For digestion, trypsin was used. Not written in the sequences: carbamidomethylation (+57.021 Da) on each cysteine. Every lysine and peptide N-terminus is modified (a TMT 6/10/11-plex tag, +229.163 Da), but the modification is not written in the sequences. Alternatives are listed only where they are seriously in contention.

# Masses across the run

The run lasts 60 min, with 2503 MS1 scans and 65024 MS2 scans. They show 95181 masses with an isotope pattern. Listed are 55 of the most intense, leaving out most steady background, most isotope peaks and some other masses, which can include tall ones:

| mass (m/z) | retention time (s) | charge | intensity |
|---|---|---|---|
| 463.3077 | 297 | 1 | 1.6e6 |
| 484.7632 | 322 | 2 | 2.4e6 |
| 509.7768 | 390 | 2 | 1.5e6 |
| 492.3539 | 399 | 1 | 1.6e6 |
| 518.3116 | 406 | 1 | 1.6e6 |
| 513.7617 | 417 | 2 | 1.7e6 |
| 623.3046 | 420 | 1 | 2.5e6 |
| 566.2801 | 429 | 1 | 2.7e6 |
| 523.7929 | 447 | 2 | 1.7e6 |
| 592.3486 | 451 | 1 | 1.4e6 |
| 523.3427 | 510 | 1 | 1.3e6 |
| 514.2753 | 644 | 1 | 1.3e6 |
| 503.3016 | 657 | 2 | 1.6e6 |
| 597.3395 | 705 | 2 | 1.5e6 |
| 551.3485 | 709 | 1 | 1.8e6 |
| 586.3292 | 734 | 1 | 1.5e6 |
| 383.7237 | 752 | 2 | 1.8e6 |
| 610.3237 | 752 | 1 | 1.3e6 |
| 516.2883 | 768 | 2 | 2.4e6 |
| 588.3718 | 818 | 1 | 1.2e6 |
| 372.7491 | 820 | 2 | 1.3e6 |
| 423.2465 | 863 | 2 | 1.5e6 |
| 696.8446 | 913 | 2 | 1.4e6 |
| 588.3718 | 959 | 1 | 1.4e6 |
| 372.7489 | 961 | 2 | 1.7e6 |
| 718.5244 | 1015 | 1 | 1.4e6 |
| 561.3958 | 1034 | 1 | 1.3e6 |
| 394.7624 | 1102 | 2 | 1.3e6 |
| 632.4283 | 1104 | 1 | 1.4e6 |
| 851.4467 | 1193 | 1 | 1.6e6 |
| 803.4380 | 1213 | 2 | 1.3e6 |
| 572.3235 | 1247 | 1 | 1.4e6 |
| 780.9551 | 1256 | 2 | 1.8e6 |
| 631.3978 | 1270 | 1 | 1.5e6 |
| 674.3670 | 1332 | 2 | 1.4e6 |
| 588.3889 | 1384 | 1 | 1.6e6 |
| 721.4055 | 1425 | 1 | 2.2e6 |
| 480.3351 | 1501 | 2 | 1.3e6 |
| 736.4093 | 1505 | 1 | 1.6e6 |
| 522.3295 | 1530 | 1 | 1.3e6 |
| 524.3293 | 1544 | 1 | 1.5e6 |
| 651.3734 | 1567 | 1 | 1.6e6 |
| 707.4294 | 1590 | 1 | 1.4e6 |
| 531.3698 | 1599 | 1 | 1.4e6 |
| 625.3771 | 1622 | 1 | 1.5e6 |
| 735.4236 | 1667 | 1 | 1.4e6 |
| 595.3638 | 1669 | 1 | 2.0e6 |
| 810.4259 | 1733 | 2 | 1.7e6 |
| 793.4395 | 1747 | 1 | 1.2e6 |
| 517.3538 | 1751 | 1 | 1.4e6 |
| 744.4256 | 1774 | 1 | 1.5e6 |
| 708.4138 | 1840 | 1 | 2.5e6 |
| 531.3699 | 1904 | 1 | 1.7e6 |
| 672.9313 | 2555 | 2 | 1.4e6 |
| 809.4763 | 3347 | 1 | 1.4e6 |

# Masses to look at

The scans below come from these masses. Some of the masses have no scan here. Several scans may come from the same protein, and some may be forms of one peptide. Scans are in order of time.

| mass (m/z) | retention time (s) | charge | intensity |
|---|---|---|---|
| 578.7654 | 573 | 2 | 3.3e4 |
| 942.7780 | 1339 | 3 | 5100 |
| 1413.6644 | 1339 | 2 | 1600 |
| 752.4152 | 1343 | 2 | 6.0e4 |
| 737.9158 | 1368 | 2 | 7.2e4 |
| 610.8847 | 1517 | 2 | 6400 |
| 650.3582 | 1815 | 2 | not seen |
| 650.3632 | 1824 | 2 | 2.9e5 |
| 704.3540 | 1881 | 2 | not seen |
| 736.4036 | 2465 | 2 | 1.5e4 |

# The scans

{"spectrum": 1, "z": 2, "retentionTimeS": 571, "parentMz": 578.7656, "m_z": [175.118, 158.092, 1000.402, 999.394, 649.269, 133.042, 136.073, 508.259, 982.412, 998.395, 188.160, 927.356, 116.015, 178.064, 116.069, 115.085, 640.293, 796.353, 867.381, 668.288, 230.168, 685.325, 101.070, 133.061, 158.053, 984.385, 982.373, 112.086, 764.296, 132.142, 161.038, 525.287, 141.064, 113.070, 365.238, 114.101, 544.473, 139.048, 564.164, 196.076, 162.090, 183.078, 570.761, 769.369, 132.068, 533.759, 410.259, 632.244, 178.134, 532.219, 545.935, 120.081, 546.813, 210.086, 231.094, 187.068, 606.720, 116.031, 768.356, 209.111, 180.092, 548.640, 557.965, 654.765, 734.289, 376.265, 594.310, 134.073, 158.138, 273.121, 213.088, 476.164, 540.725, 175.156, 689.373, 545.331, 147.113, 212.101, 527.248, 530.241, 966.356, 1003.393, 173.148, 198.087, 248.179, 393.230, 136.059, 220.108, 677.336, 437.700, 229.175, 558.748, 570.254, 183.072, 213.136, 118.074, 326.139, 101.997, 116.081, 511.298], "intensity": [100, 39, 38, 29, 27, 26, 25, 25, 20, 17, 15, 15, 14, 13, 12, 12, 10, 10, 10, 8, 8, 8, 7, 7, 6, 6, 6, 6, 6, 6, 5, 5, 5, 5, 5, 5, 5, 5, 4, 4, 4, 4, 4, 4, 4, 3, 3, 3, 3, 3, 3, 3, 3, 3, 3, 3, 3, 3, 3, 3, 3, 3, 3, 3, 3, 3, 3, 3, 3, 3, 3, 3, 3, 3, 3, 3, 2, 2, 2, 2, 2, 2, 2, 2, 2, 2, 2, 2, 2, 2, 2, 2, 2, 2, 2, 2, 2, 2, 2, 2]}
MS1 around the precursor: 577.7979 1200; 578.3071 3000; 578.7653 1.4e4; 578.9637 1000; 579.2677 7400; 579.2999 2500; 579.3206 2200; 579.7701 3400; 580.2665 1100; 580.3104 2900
Likeliest peptide: YDCQADR
Estimated confidence: weak
Other candidates: n/a
Protein: Chromate transporter (HaLaN_25973, A0A6A0A4S4, Haematococcus lacustris), if the peptide is right
Peak labels: 101.070 [imm Q], 112.086 [imm R-NH3], 133.042 [imm C(cam)], 136.073 [imm Y], 158.092 [y1-NH3+], 175.118 [y1+], 230.168 [tag ion], 273.121 [y2-NH3+], 365.238 [a1+], 393.230 [b1+], 508.259 [b2+], 570.254 [precursor-NH3++], 632.244 [y5-NH3+], 640.293 [a3+], 649.269 [y5+], 668.288 [b3+], 764.296 [y6+], 768.356 [a4+], 796.353 [b4+], 867.381 [b5+], 982.412 [b6+]

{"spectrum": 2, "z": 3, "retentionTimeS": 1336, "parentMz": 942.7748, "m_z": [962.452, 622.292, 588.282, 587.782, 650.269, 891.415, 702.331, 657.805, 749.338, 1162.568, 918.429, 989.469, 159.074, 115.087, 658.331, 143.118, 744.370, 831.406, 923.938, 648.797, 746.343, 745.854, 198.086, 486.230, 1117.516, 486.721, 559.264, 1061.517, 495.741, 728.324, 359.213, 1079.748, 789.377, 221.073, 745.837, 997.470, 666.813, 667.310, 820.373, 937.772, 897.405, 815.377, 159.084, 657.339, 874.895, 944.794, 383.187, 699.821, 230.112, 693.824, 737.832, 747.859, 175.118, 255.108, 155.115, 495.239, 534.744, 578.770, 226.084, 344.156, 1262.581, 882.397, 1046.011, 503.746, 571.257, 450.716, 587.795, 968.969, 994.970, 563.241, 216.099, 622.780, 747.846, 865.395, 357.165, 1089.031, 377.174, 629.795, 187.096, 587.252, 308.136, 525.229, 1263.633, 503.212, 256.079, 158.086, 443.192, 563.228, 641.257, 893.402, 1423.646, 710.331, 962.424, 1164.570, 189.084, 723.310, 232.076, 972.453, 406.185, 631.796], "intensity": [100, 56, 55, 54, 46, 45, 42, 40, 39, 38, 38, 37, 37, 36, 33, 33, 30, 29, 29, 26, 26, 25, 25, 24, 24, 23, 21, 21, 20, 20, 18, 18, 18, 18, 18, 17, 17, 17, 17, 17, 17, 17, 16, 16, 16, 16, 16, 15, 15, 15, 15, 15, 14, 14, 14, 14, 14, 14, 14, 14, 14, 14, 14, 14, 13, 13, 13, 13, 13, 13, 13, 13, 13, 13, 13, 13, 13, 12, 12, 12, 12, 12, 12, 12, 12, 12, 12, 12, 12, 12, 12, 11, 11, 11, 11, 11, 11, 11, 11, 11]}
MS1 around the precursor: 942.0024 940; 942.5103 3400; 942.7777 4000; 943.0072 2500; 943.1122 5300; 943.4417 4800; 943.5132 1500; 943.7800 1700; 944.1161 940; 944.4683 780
Likeliest peptide: EPSNSSSAQGSAASSSTVAAAVSEGSDR
Estimated confidence: very strong
Other candidates: n/a
Protein: Sulfhydryl oxidase (HaLaN_15093, A0A699ZHG7, Haematococcus lacustris)
Peak labels: 175.118 [y1+], 198.086 [int GSA-H2O], 216.099 [int GSA], 230.112 [int SAA], 344.156 [int SAQG], 359.213 [b1+], 377.174 [y3+], 563.241 [y5+], 650.269 [y6+], 657.339 [b4+], 744.370 [b5+], 747.859 [y16++], 749.338 [y7+], 820.373 [y8+], 831.406 [b6+], 891.415 [y9+], 918.429 [b7+], 962.452 [y10+], 972.453 [b8-NH3+], 989.469 [b8+], 1061.517 [y11+], 1117.516 [b9+], 1162.568 [y12+], 1423.646 [y15+]

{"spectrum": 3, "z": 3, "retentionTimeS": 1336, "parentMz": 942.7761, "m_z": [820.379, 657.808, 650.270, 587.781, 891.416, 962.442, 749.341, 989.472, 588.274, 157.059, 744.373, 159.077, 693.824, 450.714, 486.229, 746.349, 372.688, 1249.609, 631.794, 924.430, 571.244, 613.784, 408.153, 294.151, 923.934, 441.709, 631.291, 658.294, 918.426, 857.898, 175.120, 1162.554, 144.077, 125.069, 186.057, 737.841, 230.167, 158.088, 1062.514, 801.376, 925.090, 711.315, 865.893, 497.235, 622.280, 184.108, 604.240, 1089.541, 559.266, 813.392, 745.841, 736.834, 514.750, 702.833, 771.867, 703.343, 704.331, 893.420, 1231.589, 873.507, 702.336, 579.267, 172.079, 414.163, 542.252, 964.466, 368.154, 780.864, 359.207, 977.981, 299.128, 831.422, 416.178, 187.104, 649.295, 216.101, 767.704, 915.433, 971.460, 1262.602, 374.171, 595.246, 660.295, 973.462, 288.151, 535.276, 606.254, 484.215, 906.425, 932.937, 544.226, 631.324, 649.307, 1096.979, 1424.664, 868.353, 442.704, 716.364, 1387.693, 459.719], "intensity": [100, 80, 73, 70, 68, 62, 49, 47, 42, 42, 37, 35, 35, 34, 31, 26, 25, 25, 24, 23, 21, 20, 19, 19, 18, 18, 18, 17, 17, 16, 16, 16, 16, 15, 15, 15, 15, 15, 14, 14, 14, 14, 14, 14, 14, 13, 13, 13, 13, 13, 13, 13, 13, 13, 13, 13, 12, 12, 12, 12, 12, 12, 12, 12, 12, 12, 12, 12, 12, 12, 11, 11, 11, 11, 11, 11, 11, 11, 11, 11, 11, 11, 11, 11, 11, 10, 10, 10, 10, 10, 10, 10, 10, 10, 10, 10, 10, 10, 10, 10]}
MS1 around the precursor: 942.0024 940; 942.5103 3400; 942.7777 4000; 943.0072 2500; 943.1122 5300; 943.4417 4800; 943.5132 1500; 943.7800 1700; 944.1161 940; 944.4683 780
Same precursor as scan 2 and at about the same time. The peaks in common include that scan's b8+, y1+, y6+, y7+, y8+, y9+, y10+ and y12+.
Likeliest peptide: EPSNSSSAQGSAASSSTVAAAVSEGSDR
Estimated confidence: strong
Other candidates: n/a
Protein: Sulfhydryl oxidase (HaLaN_15093, A0A699ZHG7, Haematococcus lacustris)
Peak labels: 175.120 [y1+], 359.207 [b1+], 650.270 [y6+], 660.295 [y14-NH3++], 703.343 [y15-H2O++], 744.373 [b5+], 749.341 [y7+], 813.392 [b6-H2O+], 820.379 [y8+], 891.416 [y9+], 918.426 [b7+], 962.442 [y10+], 971.460 [b8-H2O+], 989.472 [b8+], 1162.554 [y12+], 1231.589 [y13-H2O+], 1249.609 [y13+]

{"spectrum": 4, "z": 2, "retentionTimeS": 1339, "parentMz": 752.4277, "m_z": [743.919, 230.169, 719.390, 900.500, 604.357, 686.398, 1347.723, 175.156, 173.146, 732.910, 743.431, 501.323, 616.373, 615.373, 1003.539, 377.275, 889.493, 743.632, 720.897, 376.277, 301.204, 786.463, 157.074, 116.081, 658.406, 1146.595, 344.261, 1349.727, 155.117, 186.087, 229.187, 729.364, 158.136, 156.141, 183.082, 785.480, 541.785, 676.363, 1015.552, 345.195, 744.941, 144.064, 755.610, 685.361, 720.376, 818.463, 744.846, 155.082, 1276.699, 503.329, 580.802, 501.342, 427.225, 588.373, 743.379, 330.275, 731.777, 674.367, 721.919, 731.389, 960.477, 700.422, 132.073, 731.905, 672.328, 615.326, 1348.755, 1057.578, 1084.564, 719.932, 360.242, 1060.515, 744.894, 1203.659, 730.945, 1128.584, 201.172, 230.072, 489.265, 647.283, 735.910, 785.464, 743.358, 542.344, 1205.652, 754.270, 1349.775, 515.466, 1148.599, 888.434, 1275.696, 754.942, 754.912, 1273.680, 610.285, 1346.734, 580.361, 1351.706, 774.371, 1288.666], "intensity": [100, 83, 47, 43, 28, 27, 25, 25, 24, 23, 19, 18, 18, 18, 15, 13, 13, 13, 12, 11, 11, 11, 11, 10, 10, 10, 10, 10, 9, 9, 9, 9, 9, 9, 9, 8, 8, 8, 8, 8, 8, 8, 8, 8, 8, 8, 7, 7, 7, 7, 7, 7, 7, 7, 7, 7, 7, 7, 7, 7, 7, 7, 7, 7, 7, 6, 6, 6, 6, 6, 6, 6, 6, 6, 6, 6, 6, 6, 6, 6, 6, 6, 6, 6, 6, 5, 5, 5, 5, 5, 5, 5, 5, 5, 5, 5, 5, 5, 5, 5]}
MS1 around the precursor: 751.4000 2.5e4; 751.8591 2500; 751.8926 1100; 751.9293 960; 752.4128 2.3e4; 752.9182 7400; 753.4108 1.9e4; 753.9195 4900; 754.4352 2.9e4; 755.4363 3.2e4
Likeliest peptide: ASLNAVDNNK
Estimated confidence: very strong
Other candidates: n/a
Protein: Uncharacterized protein (HaLaN_03458, A0A699YNK1, Haematococcus lacustris)
Peak labels: 230.169 [tag ion], 301.204 [b1+], 360.242 [a2+], 376.277 [y1+], 501.323 [b3+], 604.357 [y3+], 615.373 [b4+], 658.406 [a5+], 686.398 [b5+], 719.390 [y4+], 743.431 [precursor-H2O++], 743.919 [precursor-NH3++], 785.464 [b6+], 818.463 [y5+], 889.493 [y6+], 900.500 [b7+], 1003.539 [y7+], 1128.584 [b9+], 1203.659 [y9+]

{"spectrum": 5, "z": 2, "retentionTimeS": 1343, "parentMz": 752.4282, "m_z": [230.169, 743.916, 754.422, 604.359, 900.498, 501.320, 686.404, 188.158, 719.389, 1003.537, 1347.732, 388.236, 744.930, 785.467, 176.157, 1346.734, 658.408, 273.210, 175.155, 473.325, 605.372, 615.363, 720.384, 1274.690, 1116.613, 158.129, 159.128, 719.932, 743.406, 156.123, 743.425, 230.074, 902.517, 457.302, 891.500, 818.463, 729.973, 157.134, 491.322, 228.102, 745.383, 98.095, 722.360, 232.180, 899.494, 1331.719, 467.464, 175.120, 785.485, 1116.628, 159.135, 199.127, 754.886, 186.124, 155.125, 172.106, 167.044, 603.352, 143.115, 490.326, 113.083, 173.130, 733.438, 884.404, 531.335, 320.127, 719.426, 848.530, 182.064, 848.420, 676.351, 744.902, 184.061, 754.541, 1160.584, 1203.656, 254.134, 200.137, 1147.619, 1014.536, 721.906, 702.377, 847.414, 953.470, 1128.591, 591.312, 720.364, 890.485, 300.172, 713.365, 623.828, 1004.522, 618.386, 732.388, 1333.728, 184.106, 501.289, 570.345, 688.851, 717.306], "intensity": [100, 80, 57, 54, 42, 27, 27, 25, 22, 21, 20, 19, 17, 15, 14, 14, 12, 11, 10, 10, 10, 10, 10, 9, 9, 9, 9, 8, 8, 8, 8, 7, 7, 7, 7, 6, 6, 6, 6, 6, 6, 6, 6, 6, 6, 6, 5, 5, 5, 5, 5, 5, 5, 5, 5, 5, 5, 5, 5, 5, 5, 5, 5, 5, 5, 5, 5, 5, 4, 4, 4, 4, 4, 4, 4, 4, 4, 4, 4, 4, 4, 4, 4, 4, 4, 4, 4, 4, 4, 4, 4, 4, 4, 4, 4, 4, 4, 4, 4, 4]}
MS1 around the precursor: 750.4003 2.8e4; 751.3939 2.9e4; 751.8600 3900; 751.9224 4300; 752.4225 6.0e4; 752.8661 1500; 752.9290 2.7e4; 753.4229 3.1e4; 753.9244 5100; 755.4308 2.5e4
The same precursor as scan 4 and at about the same time. The peaks in common include that scan's b6+, b7+, b9+, y3+, y4+, y5+, y7+ and y9+.
Likeliest peptide: ASLNAVDNNK
Estimated confidence: very strong
Other candidates: n/a
Protein: Uncharacterized protein (HaLaN_03458, A0A699YNK1, Haematococcus lacustris)
Peak labels: 230.169 [tag ion], 273.210 [a1+], 388.236 [b2+], 473.325 [a3+], 490.326 [y2+], 501.320 [b3+], 604.359 [y3+], 615.363 [b4+], 658.408 [a5+], 686.404 [b5+], 719.389 [y4+], 743.425 [precursor-H2O++], 743.916 [precursor-NH3++], 785.467 [b6+], 818.463 [y5+], 900.498 [b7+], 1003.537 [y7+], 1014.536 [b8+], 1116.628 [y8+], 1128.591 [b9+], 1203.656 [y9+]

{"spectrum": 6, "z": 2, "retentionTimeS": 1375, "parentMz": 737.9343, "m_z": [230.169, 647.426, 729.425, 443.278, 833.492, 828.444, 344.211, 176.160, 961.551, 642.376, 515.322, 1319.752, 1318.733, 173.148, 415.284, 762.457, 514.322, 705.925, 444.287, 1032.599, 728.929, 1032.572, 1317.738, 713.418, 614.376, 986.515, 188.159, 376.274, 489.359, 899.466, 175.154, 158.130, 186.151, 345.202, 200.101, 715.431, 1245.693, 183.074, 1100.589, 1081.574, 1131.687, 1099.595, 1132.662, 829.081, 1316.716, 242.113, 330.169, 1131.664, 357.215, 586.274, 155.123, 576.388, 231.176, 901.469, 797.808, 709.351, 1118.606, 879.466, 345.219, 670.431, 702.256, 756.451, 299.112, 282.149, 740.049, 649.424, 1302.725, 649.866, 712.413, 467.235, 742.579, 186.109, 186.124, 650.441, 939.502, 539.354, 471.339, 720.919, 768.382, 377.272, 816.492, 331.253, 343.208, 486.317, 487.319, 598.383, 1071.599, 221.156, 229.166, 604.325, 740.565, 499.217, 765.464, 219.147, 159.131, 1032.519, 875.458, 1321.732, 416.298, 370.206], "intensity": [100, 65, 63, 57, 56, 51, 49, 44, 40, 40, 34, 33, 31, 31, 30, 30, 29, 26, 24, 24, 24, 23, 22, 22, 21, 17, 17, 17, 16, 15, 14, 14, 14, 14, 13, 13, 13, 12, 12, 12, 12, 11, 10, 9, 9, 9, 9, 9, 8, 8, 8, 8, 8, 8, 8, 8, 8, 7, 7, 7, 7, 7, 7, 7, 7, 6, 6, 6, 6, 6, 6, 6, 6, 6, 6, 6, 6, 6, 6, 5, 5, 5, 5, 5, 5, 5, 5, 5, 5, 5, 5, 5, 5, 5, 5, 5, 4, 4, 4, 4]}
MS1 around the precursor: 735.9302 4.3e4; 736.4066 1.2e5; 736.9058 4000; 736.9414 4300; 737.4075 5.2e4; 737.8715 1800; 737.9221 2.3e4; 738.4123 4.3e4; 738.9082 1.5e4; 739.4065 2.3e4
Likeliest peptide: NVAQADASIK
Estimated confidence: very strong
Other candidates: n/a
Protein: D-3-phosphoglycerate dehydrogenase (HaLaN_08474, A0A699YT13, Haematococcus lacustris)
Peak labels: 200.101 [int AQ], 230.169 [tag ion], 344.211 [b1+], 370.206 [int VAQA], 376.274 [y1+], 415.284 [a2+], 443.278 [b2+], 486.317 [a3+], 489.359 [y2+], 514.322 [b3+], 576.388 [y3+], 642.376 [b4+], 647.426 [y4+], 713.418 [b5+], 728.929 [precursor-H2O++], 729.425 [precursor-NH3++], 762.457 [y5+], 828.444 [b6+], 833.492 [y6+], 899.466 [b7+], 961.551 [y7+], 986.515 [b8+], 1032.599 [y8+], 1071.599 [a9+], 1081.574 [b9-H2O+], 1099.595 [b9+], 1100.589 [b9+ M+1], 1131.664 [y9+], 1132.662 [y9+ M+1]

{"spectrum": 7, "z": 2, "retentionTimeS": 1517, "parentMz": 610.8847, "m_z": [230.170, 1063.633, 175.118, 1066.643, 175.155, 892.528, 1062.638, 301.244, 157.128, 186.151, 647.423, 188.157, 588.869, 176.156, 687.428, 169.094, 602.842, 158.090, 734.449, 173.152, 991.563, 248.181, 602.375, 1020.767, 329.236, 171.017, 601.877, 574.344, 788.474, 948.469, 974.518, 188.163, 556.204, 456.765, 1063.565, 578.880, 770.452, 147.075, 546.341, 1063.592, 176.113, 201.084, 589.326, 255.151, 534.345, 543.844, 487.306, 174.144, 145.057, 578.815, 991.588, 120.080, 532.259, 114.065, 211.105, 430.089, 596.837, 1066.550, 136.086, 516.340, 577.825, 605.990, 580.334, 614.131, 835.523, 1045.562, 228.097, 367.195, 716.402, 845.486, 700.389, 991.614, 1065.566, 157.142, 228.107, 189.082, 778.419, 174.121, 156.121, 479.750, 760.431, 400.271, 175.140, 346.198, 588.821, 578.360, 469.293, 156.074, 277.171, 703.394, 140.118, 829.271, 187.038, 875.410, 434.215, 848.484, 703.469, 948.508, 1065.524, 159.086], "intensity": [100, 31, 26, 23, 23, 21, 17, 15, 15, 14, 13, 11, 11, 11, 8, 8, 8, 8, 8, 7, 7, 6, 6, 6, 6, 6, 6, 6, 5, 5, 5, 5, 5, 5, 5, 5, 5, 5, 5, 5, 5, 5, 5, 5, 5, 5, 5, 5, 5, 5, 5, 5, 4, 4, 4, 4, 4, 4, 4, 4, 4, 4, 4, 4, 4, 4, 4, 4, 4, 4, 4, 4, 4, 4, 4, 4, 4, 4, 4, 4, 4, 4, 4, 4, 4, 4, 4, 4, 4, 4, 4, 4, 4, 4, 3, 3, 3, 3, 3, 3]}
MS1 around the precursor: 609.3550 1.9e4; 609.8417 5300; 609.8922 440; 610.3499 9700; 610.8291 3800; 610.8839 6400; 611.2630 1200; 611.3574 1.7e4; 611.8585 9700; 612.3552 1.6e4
Likeliest peptide: VGTSLTGK
Estimated confidence: very strong
Other candidates: n/a
Protein: D-3-phosphoglycerate dehydrogenase (HaLaN_08474, A0A699YT13, Haematococcus lacustris)
Peak labels: 230.170 [tag ion], 301.244 [a1+], 329.236 [b1+], 469.293 [b3-H2O+], 487.306 [b3+], 516.340 [y3-H2O+], 534.345 [y3+], 546.341 [a4+], 574.344 [b4+], 601.877 [precursor-H2O++], 602.375 [precursor-NH3++], 647.423 [y4+], 687.428 [b5+], 734.449 [y5+], 770.452 [b6-H2O+], 788.474 [b6+], 835.523 [y6+], 845.486 [b7+], 892.528 [y7+]

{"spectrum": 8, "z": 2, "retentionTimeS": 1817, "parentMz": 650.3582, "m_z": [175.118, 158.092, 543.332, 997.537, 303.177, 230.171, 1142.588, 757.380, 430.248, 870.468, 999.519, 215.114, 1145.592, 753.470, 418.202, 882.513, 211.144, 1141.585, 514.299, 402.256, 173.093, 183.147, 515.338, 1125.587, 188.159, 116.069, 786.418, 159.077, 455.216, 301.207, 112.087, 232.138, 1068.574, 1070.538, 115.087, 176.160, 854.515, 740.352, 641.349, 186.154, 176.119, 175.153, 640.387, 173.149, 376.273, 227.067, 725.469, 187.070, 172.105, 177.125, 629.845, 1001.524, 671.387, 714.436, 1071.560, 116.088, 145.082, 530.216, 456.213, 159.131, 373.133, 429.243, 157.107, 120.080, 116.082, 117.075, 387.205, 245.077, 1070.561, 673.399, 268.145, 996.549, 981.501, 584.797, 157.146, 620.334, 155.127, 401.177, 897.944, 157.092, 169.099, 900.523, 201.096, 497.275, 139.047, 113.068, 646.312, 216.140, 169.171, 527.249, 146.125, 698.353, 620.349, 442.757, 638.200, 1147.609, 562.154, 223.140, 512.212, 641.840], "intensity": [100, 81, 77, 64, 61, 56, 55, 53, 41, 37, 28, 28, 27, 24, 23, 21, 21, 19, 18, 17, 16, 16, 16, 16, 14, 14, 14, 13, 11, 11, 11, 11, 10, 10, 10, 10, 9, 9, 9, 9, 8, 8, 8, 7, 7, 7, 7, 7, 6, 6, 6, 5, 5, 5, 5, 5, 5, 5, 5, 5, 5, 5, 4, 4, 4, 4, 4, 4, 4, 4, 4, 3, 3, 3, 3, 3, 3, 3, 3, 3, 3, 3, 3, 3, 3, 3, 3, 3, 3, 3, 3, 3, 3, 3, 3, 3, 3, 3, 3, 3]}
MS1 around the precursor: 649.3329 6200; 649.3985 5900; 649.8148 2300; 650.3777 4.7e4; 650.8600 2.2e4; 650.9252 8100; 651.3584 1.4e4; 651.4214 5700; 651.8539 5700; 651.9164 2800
Likeliest peptide: AELPLEDAGR
Estimated confidence: very strong
Other candidates: n/a
Protein: Calcium-transporting ATPase (HaLaN_17771, A0A699ZHK4, Haematococcus lacustris)
Peak labels: 112.087 [imm R-NH3], 157.107 [y1-H2O+], 158.092 [y1-NH3+], 159.077 [int DA-CO], 175.118 [y1+], 183.147 [int LP-CO], 187.070 [int DA], 211.144 [int LP], 215.114 [y2-NH3+], 227.067 [int ED-H2O], 230.171 [tag ion], 232.138 [y2+], 245.077 [int ED], 301.207 [b1+], 303.177 [y3+], 373.133 [int EDAG], 401.177 [y4-NH3+], 402.256 [a2+], 418.202 [y4+], 430.248 [b2+], 515.338 [a3+], 530.216 [y5-NH3+], 543.332 [b3+], 640.387 [b4+], 641.349 [precursor-H2O++], 641.840 [precursor-NH3++], 725.469 [a5+], 740.352 [y7-NH3+], 753.470 [b5+], 757.380 [y7+], 854.515 [a6+], 870.468 [y8+], 882.513 [b6+], 981.501 [y9-H2O+], 997.537 [b7+], 999.519 [y9+], 1068.574 [b8+], 1125.587 [b9+]

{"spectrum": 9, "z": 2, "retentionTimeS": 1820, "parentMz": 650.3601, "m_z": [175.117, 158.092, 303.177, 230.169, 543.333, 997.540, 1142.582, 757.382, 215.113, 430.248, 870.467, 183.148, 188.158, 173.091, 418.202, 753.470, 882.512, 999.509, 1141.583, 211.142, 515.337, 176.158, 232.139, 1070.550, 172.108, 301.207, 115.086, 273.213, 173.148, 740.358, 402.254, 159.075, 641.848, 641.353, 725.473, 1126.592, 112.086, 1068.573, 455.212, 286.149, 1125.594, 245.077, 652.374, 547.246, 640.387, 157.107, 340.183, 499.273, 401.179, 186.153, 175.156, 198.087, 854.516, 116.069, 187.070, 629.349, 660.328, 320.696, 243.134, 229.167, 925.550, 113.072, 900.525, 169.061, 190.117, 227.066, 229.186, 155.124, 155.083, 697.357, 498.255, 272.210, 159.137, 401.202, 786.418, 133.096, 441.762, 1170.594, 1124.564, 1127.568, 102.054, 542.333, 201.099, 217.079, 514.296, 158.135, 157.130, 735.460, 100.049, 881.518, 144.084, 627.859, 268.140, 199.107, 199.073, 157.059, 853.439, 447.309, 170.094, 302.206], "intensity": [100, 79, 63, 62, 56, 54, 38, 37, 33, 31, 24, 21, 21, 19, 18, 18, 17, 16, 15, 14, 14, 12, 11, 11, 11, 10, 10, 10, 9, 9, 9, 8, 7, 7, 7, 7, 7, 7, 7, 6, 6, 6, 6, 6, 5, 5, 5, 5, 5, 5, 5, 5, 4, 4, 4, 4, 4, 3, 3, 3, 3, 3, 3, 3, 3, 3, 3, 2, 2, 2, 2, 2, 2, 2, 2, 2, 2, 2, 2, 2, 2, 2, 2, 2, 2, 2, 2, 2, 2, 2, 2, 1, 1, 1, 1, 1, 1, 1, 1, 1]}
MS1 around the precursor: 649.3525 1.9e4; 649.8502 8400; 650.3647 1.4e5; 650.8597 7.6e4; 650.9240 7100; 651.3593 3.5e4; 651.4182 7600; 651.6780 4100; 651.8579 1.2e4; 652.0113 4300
The same precursor as scan 8 and at about the same time. The peaks in common include scan 8's b9+, y1+, y2+, y3+, y4+, y7+, y8+ and y9+.
Likeliest peptide: AELPLEDAGR
Estimated confidence: very strong
Other candidates: n/a
Protein: Calcium-transporting ATPase (HaLaN_17771, A0A699ZHK4, Haematococcus lacustris)
Peak labels: 102.054 [imm E], 112.086 [imm R-NH3], 157.107 [y1-H2O+], 158.092 [y1-NH3+], 159.075 [int DA-CO], 175.117 [y1+], 183.148 [int LP-CO], 187.070 [int DA], 211.142 [int LP], 215.113 [y2-NH3+], 227.066 [int ED-H2O], 230.169 [tag ion], 232.139 [y2+], 243.134 [int EL], 245.077 [int ED], 273.213 [a1+], 286.149 [y3-NH3+], 301.207 [b1+], 303.177 [y3+], 340.183 [int ELP], 401.179 [y4-NH3+], 402.254 [a2+], 418.202 [y4+], 430.248 [b2+], 455.212 [int PLED], 515.337 [a3+], 543.333 [b3+], 547.246 [y5+], 640.387 [b4+], 641.353 [precursor-H2O++], 641.848 [precursor-NH3++], 660.328 [y6+], 725.473 [a5+], 735.460 [b5-H2O+], 740.358 [y7-NH3+], 753.470 [b5+], 757.382 [y7+], 853.439 [y8-NH3+], 854.516 [a6+], 870.467 [y8+], 882.512 [b6+], 997.540 [b7+], 999.509 [y9+], 1068.573 [b8+], 1125.594 [b9+], 1126.592 [b9+ M+1]

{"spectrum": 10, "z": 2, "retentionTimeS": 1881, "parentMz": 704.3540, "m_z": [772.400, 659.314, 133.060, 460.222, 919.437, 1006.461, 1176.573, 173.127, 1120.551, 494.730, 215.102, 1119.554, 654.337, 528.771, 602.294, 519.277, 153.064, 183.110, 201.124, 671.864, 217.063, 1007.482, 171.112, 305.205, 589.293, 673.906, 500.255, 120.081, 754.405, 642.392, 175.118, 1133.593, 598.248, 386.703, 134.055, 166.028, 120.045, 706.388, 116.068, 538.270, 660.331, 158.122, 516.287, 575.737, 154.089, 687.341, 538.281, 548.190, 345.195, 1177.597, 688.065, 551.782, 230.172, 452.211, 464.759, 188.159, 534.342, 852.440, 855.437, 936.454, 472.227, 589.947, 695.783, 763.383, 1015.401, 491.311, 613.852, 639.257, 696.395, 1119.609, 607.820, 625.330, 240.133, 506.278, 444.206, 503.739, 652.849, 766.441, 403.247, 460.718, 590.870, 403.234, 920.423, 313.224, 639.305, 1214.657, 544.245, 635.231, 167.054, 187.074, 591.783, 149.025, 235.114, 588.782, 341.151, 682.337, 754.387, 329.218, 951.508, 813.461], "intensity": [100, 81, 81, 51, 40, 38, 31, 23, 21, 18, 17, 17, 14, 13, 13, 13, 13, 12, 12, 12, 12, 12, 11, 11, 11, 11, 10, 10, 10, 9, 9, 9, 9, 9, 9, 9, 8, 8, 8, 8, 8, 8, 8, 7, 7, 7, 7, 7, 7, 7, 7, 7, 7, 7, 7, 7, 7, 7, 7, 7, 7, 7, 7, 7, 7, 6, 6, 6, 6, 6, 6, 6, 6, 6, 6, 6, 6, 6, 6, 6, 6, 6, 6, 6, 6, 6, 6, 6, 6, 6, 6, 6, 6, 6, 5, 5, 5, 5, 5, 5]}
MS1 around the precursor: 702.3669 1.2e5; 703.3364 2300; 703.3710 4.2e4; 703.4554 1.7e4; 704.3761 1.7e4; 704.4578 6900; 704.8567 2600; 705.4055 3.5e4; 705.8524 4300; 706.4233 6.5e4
Likeliest peptide: NEEGIM[Oxidation]SLGVN
Estimated confidence: very strong
Other candidates: n/a
Protein: Chromate transporter (HaLaN_25973, A0A6A0A4S4, Haematococcus lacustris)
Peak labels: 133.060 [y1+], 215.102 [y2-NH3+], 602.294 [b3+], 659.314 [b4+], 754.387 [b5-H2O+], 772.400 [b5+], 855.437 [b6-CH4SO+], 919.437 [b6+], 1006.461 [b7+], 1119.554 [b8+], 1120.551 [b8+ M+1], 1176.573 [b9+]

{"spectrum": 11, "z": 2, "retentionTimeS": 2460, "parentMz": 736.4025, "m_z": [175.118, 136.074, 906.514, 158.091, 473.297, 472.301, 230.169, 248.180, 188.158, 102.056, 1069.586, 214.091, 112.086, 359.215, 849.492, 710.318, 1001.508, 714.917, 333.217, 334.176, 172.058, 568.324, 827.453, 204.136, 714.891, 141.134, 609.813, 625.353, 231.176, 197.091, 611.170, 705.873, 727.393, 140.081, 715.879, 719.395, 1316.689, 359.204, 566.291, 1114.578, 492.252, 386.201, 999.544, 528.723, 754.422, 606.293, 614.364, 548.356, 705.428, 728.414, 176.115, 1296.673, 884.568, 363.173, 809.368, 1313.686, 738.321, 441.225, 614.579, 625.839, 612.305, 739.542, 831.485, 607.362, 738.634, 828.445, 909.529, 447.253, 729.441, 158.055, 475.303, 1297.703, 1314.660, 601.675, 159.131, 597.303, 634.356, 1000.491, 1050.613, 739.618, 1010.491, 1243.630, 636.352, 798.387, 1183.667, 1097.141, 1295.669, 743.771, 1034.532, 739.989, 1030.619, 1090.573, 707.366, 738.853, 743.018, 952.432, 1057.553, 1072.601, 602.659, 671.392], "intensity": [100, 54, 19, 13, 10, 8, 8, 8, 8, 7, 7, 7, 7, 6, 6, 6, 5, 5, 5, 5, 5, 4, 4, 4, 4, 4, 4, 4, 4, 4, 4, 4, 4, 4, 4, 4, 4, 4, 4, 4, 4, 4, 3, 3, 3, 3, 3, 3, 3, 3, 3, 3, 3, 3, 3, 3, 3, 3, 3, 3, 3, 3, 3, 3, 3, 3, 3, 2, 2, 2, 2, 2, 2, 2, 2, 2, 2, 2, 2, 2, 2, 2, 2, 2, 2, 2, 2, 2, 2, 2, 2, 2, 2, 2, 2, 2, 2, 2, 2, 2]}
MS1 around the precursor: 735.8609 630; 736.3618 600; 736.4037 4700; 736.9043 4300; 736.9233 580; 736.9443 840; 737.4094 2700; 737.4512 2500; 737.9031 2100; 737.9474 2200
Likeliest peptide: ELYTLGYIDR
Estimated confidence: weak
Other candidates: n/a
Protein: Protein phosphatase (HaLaN_10214, A0A699YX81, Haematococcus lacustris), if the peptide is right
Peak labels: 102.056 [imm E], 112.086 [imm R-NH3], 136.074 [imm Y], 158.091 [y1-NH3+], 175.118 [y1+], 230.169 [tag ion], 334.176 [int LGY], 359.215 [b1+], 386.201 [y3-NH3+], 472.301 [b2+], 492.252 [y8-NH3++], 566.291 [y4+], 606.293 [y5-NH3+], 607.362 [a3+], 727.393 [precursor-H2O++], 831.485 [b5-H2O+], 849.492 [b5+], 906.514 [b6+], 1000.491 [y8+], 1069.586 [b7+], 1297.703 [b9+]

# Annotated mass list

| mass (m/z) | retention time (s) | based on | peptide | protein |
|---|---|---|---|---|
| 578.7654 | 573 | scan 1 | YDCQADR (uncertain) | Chromate transporter (A0A6A0A4S4), if the peptide is right |
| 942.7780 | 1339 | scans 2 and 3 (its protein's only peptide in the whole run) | EPSNSSSAQGSAASSSTVAAAVSEGSDR | Sulfhydryl oxidase (A0A699ZHG7) (rests on one peptide) |
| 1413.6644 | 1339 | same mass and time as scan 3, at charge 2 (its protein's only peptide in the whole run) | EPSNSSSAQGSAASSSTVAAAVSEGSDR | Sulfhydryl oxidase (A0A699ZHG7) (rests on one peptide) |
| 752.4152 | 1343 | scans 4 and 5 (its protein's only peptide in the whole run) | ASLNAVDNNK | Uncharacterized protein (A0A699YNK1) (rests on one peptide) |
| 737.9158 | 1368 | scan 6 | NVAQADASIK | D-3-phosphoglycerate dehydrogenase (A0A699YT13) |
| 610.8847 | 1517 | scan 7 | VGTSLTGK | D-3-phosphoglycerate dehydrogenase (A0A699YT13) |
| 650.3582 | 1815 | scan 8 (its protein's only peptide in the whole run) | AELPLEDAGR | Calcium-transporting ATPase (A0A699ZHK4) (rests on one peptide) |
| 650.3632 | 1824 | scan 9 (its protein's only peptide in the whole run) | AELPLEDAGR | Calcium-transporting ATPase (A0A699ZHK4) (rests on one peptide) |
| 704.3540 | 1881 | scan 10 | NEEGIM[Oxidation]SLGVN | Chromate transporter (A0A6A0A4S4) |
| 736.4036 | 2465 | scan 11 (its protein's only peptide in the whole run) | ELYTLGYIDR (only a guess) | Protein phosphatase (A0A699YX81), if the peptide is right (rests on one peptide) |

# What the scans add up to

- Scans 6 and 7: 2 peptides of D-3-phosphoglycerate dehydrogenase (HaLaN_08474, A0A699YT13, Haematococcus lacustris). These scans cover residues 101-110 and 120-127 of its 179 residues.